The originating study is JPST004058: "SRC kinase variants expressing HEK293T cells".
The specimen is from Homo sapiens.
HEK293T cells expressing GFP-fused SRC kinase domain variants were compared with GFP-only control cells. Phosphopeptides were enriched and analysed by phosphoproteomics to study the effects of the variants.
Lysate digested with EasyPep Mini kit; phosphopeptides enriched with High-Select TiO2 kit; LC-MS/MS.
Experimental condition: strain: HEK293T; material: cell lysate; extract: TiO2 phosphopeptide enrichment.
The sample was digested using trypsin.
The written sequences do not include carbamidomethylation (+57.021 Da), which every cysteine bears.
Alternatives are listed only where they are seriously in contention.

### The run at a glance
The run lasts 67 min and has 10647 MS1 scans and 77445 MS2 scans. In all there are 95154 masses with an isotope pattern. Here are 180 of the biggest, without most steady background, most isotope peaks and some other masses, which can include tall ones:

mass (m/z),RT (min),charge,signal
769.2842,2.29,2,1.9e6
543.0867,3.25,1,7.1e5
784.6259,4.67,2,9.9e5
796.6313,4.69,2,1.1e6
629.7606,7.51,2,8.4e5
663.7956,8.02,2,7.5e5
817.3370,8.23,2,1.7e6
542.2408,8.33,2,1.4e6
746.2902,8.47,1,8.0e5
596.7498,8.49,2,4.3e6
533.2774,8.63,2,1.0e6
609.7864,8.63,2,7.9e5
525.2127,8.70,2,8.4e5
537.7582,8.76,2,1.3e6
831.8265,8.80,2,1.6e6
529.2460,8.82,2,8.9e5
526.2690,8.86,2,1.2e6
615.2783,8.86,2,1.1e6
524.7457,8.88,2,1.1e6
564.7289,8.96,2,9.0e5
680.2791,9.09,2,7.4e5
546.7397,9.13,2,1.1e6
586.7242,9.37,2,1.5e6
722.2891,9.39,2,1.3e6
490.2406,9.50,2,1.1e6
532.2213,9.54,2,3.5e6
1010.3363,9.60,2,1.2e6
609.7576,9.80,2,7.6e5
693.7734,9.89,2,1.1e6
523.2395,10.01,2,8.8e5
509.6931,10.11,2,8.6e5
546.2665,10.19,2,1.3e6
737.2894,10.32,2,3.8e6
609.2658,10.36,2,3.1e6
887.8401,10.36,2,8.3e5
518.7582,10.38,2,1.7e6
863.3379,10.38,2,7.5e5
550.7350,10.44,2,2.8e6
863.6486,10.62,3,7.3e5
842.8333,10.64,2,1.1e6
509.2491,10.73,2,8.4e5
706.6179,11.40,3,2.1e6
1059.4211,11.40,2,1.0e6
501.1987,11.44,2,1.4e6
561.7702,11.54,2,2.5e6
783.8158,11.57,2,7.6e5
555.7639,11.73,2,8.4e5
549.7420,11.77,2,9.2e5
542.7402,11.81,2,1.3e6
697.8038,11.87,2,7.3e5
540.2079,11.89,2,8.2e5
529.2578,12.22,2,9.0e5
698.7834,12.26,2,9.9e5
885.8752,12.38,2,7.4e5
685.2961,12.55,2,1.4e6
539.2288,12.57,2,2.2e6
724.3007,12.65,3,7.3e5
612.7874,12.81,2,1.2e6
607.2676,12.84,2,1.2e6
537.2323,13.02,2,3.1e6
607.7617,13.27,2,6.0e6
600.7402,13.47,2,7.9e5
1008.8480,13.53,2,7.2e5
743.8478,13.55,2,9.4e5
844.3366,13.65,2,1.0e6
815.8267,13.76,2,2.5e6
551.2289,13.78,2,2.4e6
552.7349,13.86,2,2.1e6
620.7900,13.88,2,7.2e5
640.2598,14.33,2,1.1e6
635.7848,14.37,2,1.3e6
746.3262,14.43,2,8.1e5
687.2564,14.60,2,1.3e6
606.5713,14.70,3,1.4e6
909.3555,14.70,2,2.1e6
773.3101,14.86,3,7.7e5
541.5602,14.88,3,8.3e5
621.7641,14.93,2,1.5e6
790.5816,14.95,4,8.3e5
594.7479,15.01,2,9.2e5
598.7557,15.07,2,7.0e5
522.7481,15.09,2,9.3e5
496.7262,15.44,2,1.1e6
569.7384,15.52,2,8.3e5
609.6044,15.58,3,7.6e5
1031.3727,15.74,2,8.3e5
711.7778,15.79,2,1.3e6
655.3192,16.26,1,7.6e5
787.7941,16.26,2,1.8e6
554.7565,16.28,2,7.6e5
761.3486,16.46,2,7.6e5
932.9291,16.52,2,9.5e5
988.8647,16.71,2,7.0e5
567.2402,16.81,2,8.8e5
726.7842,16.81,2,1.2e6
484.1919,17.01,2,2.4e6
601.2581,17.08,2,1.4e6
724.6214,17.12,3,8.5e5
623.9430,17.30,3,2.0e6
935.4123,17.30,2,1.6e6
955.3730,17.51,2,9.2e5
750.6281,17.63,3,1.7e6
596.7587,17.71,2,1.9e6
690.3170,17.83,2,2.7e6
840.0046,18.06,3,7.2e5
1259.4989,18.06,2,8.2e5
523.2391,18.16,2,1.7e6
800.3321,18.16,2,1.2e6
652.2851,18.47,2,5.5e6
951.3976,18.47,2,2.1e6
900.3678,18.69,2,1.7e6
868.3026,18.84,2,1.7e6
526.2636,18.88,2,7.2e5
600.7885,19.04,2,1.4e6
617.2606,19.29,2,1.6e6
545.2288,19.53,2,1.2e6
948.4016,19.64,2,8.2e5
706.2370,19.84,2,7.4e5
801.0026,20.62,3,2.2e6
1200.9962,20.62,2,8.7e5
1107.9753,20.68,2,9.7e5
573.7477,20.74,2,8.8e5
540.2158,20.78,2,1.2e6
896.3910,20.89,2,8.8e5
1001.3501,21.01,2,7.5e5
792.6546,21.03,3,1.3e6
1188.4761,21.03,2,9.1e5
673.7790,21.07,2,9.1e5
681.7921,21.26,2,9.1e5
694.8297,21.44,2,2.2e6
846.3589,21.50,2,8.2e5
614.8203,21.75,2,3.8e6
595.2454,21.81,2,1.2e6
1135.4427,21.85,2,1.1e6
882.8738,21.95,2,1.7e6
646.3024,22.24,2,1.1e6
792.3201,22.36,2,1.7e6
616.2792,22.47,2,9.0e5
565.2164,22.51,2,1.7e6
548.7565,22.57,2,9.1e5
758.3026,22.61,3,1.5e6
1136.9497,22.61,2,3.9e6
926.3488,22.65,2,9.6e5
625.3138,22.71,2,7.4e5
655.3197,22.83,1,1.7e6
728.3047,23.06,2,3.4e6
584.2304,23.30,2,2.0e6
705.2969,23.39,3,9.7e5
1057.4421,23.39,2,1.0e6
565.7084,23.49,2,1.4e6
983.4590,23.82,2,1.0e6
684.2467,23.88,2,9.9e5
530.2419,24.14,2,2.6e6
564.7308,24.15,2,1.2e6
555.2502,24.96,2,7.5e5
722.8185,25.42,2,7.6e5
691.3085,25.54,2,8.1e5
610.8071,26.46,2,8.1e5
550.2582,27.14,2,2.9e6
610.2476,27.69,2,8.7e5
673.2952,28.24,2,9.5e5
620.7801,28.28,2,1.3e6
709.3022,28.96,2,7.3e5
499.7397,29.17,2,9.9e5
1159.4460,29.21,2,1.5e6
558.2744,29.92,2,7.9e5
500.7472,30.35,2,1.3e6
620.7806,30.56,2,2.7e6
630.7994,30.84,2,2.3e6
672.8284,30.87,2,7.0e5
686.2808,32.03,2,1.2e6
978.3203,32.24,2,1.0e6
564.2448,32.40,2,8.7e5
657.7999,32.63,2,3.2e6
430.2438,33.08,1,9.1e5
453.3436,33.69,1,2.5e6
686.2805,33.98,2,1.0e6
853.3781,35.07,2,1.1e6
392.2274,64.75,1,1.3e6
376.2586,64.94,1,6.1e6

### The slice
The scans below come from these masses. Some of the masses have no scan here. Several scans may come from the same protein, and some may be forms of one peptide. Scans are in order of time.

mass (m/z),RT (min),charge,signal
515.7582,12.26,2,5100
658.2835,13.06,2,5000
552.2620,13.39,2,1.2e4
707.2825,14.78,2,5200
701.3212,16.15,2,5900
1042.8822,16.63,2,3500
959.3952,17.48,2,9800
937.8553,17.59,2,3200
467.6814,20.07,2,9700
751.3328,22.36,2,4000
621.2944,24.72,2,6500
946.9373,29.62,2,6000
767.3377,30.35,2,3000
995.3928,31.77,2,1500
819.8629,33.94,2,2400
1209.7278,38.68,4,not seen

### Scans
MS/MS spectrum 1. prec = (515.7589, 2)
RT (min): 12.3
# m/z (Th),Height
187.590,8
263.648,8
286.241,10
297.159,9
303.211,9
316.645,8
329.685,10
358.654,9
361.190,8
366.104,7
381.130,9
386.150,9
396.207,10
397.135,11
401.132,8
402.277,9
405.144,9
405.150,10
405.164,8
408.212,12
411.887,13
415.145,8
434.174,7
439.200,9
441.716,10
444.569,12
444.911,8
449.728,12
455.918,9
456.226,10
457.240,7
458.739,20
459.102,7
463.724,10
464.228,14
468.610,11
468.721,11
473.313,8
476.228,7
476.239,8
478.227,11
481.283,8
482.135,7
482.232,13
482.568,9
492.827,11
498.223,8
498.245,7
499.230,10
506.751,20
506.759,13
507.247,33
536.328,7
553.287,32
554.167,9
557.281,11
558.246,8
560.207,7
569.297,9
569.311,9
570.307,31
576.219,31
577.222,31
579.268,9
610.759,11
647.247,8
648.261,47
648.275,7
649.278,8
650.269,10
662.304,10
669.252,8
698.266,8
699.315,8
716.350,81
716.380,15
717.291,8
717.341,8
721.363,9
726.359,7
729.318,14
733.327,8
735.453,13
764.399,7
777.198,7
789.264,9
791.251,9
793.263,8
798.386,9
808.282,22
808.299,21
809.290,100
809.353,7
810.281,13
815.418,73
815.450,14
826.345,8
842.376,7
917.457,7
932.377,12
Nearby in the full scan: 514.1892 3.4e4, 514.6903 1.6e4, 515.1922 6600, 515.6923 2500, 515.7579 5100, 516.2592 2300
Matched peaks: y2 +KR = 303.211, y3 +V = 402.277, y4 +A = 473.313, y5 +Y(ph) = 716.350, y6 +V = 815.418, y6 2+ = 408.212, y7 2+ +T = 458.739, y5-NH3 = 699.315, y6-NH3 = 798.386, y7-H2O 2+ = 449.728, b3-H2O = 297.159, precursor-H2O 2+ = 506.751, precursor-NH3 2+ = 507.247
Rank 1: NTVY(ph)AVKR (very high, 99%)

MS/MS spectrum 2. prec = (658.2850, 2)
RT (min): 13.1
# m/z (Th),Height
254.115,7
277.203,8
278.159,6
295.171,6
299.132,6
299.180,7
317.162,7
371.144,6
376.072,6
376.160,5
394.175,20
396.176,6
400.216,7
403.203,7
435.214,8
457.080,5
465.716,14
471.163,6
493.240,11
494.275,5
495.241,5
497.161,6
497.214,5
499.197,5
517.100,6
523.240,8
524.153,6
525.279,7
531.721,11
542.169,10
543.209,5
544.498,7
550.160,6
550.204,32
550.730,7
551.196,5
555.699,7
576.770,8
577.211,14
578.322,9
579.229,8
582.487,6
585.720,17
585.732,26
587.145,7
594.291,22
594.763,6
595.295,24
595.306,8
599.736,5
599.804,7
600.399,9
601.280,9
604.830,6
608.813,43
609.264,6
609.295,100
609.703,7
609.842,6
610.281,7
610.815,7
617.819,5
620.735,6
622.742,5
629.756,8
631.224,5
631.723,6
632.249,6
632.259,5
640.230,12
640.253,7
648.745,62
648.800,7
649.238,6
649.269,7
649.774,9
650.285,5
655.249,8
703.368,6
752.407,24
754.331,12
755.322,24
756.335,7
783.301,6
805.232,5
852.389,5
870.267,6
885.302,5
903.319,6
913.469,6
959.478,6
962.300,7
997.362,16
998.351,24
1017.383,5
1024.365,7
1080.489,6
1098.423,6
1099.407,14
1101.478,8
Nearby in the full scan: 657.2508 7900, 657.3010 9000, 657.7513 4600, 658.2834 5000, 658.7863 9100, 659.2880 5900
Matched peaks: nothing assigned
Rank 1: none found

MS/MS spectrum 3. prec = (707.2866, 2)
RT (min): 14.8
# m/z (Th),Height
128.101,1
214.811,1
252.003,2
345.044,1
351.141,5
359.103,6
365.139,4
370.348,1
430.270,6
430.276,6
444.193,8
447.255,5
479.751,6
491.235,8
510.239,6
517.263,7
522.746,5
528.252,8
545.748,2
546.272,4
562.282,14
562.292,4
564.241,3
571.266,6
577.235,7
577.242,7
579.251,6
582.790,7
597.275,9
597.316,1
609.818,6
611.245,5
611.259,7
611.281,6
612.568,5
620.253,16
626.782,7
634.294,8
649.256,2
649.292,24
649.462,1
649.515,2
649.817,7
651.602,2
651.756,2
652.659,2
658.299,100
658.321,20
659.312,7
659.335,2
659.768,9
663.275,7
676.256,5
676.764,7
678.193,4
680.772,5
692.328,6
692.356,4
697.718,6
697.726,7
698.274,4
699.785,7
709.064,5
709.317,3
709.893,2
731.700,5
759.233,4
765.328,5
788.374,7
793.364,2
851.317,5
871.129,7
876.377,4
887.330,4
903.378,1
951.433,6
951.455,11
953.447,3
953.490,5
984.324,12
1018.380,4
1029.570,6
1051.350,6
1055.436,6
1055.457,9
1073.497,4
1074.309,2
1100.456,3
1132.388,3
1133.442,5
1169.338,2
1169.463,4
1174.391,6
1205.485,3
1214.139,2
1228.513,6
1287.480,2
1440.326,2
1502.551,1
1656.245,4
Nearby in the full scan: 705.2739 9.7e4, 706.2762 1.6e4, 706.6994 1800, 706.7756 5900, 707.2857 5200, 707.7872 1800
Matched peaks: y4 = 510.239, y5 +S = 597.275, y8 +Y(ph)SK = 1055.436, y10 2+ +SP = 620.253, b10 = 1100.456, y5-H2O = 579.251, y10-H3PO4 2+ = 571.266, y10-H2O 2+ = 611.245, b8-NH3 = 887.330, precursor-H3PO4 2+ = 658.299, precursor-H2O 2+ = 698.274
Rank 1: SSSPY(ph)SKSPVS(ph)K (very low, 30%) / SSSPY(ph)SKS(ph)PVSK (very low, 30%) / SSSPYSKS(ph)PVS(ph)K (very low, 10%) / other (very low, 30%)

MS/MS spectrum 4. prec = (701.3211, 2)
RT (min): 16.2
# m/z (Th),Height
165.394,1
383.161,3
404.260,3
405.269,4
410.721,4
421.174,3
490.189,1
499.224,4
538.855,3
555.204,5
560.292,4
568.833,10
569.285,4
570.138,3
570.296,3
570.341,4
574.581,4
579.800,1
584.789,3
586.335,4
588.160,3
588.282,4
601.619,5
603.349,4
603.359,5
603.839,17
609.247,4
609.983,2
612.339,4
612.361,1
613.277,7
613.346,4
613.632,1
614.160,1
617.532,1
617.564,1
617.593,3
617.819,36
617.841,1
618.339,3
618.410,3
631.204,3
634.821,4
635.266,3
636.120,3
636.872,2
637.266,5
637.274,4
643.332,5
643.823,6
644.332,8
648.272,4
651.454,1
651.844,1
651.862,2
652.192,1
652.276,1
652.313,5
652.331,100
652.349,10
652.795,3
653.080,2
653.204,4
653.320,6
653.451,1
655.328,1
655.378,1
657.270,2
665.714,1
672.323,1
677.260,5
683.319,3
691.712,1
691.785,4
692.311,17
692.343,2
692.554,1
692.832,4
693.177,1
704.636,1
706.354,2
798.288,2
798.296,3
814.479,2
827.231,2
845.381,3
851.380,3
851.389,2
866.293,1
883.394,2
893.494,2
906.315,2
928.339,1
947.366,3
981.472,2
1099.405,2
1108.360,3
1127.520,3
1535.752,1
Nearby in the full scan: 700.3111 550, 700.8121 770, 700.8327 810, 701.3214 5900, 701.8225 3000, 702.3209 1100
Matched peaks: y3 +TRK = 404.260, y7 = 814.479, y8 +S(ph) = 981.472, y9 2+ +R = 569.285, y10 2+ +P = 617.819, b4 = 588.160, b6 +PL = 798.296, b9 +EAT = 1099.405, y5-H2O = 586.335, y9-H2O 2+ = 560.292, y10-H3PO4 2+ = 568.833, b4-H3PO4 = 490.189, b4-H2O = 570.138, precursor-H3PO4 2+ = 652.331, precursor-H2O 2+ = 692.311
Rank 1: S(ph)PRS(ph)PLEATRK (very high, 99%)

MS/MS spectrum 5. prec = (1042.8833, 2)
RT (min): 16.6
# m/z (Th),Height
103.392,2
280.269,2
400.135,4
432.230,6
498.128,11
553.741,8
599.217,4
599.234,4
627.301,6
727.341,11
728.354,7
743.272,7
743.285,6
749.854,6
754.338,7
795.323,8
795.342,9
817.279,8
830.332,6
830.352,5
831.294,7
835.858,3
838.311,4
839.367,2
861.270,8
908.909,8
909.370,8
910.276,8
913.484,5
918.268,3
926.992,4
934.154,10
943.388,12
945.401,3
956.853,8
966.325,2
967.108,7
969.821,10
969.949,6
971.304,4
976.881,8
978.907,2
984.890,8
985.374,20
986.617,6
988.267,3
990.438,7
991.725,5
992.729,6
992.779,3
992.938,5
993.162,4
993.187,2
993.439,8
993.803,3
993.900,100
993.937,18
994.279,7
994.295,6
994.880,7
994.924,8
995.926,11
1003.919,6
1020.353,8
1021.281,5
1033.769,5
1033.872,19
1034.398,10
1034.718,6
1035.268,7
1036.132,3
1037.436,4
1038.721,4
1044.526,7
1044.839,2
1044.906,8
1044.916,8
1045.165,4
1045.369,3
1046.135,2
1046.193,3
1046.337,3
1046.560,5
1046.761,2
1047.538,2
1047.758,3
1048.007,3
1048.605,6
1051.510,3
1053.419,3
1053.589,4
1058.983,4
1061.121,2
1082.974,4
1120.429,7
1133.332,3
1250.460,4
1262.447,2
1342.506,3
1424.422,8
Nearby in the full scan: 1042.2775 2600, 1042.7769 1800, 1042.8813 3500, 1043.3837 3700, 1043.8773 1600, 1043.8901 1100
Matched peaks: nothing assigned
Rank 1: no confident match

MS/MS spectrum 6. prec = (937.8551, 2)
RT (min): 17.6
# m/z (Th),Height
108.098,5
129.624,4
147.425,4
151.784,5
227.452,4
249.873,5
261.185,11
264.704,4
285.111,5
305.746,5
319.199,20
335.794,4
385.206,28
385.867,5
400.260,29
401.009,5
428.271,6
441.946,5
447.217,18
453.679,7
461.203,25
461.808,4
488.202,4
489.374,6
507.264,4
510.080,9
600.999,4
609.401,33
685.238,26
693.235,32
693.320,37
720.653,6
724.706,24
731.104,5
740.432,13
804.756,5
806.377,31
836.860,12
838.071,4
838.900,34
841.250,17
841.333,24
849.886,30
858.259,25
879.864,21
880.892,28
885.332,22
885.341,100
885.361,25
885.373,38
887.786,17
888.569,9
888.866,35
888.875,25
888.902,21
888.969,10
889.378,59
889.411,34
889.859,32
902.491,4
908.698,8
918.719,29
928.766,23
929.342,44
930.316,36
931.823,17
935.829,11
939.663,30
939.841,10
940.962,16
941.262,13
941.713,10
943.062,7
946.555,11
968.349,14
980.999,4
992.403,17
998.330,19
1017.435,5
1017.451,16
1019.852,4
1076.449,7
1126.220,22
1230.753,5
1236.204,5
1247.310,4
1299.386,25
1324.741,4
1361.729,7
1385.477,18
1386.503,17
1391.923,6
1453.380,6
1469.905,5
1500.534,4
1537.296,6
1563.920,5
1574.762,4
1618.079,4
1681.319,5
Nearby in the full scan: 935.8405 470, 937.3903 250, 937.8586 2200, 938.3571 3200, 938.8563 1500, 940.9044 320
Matched peaks: nothing assigned
Rank 1: unknown

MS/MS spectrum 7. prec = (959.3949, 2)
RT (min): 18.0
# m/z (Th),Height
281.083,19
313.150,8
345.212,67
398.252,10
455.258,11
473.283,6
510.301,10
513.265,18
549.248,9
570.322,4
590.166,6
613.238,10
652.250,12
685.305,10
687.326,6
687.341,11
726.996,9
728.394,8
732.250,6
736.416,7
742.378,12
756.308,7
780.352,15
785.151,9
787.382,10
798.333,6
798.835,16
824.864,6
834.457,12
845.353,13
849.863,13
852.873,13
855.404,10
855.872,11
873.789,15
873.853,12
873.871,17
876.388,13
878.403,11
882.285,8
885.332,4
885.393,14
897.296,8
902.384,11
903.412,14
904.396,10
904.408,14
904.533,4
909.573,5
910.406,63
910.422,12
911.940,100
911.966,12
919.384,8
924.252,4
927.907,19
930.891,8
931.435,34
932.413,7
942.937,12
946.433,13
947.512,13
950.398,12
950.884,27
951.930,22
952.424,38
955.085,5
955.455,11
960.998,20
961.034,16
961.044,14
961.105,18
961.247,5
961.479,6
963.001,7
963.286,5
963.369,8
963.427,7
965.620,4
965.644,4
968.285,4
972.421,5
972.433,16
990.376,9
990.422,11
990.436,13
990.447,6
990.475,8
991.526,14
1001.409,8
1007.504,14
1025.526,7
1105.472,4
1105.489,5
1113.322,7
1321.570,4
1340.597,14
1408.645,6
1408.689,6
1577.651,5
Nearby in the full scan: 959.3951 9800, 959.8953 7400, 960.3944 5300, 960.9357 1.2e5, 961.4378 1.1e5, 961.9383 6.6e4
Matched peaks: nothing assigned
Rank 1: unknown

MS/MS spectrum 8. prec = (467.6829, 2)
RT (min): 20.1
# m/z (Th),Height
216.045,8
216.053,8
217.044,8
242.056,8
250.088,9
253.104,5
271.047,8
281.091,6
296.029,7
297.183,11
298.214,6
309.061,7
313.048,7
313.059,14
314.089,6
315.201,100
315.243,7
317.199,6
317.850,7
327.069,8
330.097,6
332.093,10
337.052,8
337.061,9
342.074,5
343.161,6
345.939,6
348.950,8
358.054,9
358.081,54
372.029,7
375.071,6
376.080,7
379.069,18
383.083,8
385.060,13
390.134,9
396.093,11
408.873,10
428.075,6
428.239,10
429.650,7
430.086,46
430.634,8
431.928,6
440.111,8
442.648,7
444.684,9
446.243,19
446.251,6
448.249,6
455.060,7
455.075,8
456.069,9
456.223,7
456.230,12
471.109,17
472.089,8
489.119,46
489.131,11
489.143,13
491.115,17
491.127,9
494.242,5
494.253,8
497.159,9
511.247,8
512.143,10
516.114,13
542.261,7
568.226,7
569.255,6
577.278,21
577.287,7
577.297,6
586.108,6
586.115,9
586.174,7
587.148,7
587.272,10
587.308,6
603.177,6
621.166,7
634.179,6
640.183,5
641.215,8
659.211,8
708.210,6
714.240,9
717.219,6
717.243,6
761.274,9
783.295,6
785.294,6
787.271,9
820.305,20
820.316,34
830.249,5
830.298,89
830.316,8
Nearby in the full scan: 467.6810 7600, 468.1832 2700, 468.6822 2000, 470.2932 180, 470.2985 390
Matched peaks: y3 +PAK = 315.201, y4 +M = 446.243, y5 +M = 577.287, y6 +Y(ph) = 820.316, b2 +NY(ph) = 358.081, b3 +M = 489.119, b5 +MP = 717.219, b3-H2O = 471.109, b3-NH3 = 472.089
Rank 1: NY(ph)MMPAK (very high, 99%)

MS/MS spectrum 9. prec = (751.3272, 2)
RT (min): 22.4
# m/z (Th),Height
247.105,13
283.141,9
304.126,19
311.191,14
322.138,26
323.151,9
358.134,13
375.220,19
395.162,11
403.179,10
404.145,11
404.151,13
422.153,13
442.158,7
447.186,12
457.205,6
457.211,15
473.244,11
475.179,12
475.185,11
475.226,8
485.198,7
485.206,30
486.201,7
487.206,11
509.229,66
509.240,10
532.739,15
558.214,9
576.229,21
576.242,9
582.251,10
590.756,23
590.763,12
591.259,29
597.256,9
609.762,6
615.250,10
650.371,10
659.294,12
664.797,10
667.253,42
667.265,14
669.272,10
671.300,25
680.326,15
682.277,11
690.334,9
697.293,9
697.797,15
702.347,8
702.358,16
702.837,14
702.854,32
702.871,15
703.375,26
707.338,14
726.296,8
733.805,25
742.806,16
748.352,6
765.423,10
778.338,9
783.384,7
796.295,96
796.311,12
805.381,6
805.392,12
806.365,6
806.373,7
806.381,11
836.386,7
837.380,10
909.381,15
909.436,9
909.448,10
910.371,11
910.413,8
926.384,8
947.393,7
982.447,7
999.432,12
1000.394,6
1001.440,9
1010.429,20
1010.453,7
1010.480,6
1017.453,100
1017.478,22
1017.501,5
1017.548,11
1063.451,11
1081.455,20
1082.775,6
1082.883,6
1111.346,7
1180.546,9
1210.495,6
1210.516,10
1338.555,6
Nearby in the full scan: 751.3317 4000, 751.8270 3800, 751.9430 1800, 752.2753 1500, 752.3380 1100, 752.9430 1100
Matched peaks: y7 = 748.352, y8 +G = 805.381, y10 +PD = 1017.453, y10 2+ = 509.229, y11 2+ +Y = 590.756, b3 +SSF = 322.138, b4 +Y = 485.206, b5 +P = 582.251, b6 +D = 697.293, y10-H2O = 999.432, b3-H2O = 304.126, a4 = 457.211, precursor-NH3 2+ = 742.806, PDGGD internal = 442.158, y11 2+ 13C = 591.259
Rank 1: SSFYPDGGDQETAK (high, 90%)

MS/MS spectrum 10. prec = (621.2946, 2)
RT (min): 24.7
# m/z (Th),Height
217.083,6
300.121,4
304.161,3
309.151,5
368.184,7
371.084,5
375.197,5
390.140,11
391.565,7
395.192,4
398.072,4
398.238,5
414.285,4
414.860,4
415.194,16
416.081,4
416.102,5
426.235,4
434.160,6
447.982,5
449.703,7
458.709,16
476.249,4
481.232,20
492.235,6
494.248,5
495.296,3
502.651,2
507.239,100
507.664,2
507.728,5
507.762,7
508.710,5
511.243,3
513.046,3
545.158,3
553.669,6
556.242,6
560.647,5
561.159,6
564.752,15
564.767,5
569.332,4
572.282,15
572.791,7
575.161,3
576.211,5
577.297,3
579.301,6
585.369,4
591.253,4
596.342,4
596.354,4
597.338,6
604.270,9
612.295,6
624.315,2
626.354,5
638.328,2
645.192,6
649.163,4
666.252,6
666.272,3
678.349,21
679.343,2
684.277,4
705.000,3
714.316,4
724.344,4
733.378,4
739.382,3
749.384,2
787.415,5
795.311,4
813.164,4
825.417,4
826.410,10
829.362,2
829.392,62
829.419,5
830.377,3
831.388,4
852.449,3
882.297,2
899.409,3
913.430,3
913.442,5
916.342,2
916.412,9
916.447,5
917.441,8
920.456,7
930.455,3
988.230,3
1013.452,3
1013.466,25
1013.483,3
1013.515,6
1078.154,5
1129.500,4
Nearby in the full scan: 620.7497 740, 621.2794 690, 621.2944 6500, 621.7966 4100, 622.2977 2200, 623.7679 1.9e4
Matched peaks: y2 +Y(ph)K = 390.140, y4 +TI = 604.270, y6 +PQ = 829.392, y6 2+ = 415.194, y7 +S = 916.412, y7 2+ = 458.709, y8 +P = 1013.466, y8 2+ = 507.239, y9 2+ +D = 564.752, b8 = 852.449, y5-H2O = 714.316, y7-H2O 2+ = 449.703, y9-NH3 2+ = 556.242, b4-H2O = 395.192, precursor-H2O 2+ = 612.295
Rank 1: LDPSPQTIY(ph)K (very high, 99%)

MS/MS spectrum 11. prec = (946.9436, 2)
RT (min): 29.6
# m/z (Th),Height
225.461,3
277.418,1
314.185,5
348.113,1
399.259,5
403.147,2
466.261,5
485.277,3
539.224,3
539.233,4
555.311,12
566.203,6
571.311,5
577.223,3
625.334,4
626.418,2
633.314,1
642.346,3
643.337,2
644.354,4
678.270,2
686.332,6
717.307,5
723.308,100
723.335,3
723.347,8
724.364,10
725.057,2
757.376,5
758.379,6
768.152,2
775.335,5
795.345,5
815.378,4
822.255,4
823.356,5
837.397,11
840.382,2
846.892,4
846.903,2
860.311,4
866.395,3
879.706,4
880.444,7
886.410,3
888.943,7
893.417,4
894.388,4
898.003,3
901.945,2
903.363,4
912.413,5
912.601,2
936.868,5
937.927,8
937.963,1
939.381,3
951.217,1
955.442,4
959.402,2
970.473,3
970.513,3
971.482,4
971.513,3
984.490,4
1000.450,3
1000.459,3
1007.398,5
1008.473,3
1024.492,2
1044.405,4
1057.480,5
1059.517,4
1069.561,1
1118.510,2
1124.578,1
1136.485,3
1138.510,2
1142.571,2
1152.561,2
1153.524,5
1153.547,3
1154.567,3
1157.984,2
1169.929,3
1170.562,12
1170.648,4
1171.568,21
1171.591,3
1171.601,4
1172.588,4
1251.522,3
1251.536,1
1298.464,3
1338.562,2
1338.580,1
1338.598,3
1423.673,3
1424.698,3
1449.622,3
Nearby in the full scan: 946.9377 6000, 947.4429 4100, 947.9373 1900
Matched peaks: y4 = 539.224, y6 +PS = 723.308, y8 +GI = 893.417, y10 +EN = 1136.485, y11 +D = 1251.522, y12 +S = 1338.562, y15 2+ +LLQ = 846.892, b5 = 555.311, b6 +S = 642.346, b7 +D = 757.376, b8 +E = 886.410, b9 +N = 1000.459, b10 +G = 1057.480, b11 +I = 1170.562, y6-H3PO4 = 625.334, y10-H2O = 1118.510, b11-H2O = 1152.561, b11-NH3 = 1153.547, b14-H3PO4 = 1423.673, a11 = 1142.571, precursor-H2O 2+ = 937.927
Rank 1: AELLQSDENGIPSS(ph)PQK (high, 85%) / other (very low, 15%)

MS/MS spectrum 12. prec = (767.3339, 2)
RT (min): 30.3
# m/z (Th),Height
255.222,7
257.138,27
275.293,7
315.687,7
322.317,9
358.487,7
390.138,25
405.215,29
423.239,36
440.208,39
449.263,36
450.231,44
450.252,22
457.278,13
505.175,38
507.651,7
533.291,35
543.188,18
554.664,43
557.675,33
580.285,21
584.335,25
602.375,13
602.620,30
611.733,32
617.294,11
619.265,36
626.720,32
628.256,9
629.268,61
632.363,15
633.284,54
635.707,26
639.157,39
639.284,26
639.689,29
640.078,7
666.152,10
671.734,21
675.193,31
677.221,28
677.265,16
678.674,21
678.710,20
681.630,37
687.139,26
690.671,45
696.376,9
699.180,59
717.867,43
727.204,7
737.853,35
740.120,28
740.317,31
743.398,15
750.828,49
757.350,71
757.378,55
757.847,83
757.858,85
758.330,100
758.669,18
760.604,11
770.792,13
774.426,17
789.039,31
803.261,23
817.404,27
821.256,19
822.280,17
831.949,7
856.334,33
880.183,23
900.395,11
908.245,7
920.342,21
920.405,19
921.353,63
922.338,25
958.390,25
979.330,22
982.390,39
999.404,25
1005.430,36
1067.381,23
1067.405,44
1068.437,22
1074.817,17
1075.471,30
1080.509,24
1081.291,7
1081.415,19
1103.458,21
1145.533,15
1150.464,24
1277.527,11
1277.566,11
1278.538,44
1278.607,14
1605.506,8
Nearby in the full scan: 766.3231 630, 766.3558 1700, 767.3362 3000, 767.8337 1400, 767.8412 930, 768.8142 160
Matched peaks: y2 +Y(ph)K = 390.138, y3 +D = 505.175, y5 +GD = 677.221, y7 +SG = 821.256, y8 +V = 920.342, y9 +F = 1067.405, y11 +PL = 1277.527, y11 2+ = 639.284, y7-H2O = 803.261, b4-NH3 = 450.231, b6-NH3 = 696.376, precursor-H2O 2+ = 758.330
Rank 1: QQPLFVSGGDDY(ph)K (high, 90%)

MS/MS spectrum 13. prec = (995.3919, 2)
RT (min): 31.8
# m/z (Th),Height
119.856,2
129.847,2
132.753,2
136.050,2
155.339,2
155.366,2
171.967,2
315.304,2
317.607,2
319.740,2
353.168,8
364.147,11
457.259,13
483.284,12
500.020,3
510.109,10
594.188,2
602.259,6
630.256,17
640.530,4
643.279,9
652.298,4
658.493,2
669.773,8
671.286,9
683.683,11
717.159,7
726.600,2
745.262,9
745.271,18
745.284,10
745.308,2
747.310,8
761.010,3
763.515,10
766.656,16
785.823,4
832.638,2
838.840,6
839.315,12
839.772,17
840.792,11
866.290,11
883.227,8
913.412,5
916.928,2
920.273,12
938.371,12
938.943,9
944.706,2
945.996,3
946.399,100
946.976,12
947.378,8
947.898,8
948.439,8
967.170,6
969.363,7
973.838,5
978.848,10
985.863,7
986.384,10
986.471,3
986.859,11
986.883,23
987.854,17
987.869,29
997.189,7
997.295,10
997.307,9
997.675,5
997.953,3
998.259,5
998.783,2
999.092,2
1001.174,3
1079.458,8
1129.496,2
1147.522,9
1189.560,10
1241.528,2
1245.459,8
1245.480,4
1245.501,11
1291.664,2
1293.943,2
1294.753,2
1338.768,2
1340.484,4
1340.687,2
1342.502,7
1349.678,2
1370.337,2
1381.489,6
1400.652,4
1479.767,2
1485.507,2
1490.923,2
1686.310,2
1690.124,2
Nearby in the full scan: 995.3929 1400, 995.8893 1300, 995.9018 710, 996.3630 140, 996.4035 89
Matched peaks: y5 = 652.298, y10 = 1245.501, b5 = 630.256, b6 +D = 745.284, a5 = 602.259, precursor-H2O 2+ = 986.384, precursor-NH3 2+ = 986.883
Rank 1: DTFEHDPSES(ph)IDEFNK (low, 55%) / DTFEHDPS(ph)ESIDEFNK (very low, 30%)

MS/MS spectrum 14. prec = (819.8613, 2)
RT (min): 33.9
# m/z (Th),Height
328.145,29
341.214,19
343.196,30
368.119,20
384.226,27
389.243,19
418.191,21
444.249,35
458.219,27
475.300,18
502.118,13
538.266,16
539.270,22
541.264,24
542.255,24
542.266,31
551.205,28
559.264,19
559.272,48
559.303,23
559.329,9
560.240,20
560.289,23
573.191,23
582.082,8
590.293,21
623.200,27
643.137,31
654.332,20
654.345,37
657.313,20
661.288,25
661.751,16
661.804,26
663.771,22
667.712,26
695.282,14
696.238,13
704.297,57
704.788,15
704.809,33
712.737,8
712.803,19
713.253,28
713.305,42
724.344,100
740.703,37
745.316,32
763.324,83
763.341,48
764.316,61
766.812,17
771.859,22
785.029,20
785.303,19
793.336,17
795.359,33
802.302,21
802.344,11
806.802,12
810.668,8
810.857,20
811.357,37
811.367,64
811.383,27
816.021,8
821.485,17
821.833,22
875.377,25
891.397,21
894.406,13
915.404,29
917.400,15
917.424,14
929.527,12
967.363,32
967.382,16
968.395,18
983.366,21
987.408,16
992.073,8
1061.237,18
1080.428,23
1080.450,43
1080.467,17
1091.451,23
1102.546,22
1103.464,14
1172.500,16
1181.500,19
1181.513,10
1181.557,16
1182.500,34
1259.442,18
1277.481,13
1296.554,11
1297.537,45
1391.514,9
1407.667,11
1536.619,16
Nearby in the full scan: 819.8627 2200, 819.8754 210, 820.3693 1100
Matched peaks: y4 = 538.266, y5 +W = 724.344, y6 +Y(ph) = 967.363, y7 +L = 1080.450, y8 +T = 1181.500, y9 +D = 1296.554, y10 2+ +Q = 712.803, y11 2+ +T = 763.324, b3 +ITQ = 343.196, b4 +D = 458.219, b5 +T = 559.272, b7 +LY(ph) = 915.404, y10-NH3 2+ = 704.297, b5-H2O = 541.264, b5-NH3 = 542.255, b6-H2O = 654.345, precursor-H2O 2+ = 810.857, precursor-NH3 2+ = 811.357
Rank 1: ITQDTLY(ph)WNNYK (very high, 99%)

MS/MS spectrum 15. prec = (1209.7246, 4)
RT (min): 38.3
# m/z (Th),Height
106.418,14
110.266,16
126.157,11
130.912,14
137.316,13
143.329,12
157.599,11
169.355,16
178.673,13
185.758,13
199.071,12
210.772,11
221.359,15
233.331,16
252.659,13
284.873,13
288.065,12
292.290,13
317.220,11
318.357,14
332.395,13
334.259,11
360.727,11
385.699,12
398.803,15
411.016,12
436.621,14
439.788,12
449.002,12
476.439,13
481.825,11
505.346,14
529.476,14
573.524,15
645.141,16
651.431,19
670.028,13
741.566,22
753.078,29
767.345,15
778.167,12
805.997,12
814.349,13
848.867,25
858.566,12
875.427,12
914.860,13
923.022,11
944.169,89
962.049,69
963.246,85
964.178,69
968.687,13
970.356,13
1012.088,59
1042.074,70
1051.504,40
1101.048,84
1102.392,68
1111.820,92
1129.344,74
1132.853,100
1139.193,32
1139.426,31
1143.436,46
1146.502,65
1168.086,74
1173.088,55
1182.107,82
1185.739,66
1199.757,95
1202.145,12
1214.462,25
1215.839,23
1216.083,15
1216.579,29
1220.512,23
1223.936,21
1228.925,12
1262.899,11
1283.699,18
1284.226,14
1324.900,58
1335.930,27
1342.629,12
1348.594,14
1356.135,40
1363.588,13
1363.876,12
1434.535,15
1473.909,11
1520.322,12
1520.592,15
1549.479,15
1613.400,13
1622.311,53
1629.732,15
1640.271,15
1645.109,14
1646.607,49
Matched peaks: nothing assigned
Rank 1: no confident match

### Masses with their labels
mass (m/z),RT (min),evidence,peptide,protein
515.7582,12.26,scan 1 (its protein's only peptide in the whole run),NTVY(ph)AVKR,IRAK1 (rests on one peptide)
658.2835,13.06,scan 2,no label,-
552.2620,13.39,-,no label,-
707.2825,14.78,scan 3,SSSPY(ph)SKSPVS(ph)K (only a guess),"BCLAF1, if the peptide is right"
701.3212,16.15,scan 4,S(ph)PRS(ph)PLEATRK,ZNF592
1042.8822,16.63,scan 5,no label,-
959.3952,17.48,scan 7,no label,-
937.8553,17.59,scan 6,no label,-
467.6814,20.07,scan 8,NY(ph)MMPAK,LARS1
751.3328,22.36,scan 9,SSFYPDGGDQETAK,BCLAF1
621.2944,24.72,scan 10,LDPSPQTIY(ph)K,EIF4G2
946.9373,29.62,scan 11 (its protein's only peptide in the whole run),AELLQSDENGIPSS(ph)PQK,SLC29A2 (rests on one peptide)
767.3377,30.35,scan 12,QQPLFVSGGDDY(ph)K,COPA
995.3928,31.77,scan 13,DTFEHDPSES(ph)IDEFNK (site uncertain),BCLAF1
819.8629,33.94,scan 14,ITQDTLY(ph)WNNYK,UTP15
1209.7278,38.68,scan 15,no label,-

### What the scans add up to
- Scans 9 and 13: 2 peptides of Bcl-2-associated transcription factor 1 (BCLAF1, Q9NYF8). These scans cover residues 189-204 and 319-332 of its 920 residues. Scan 3 may belong here too.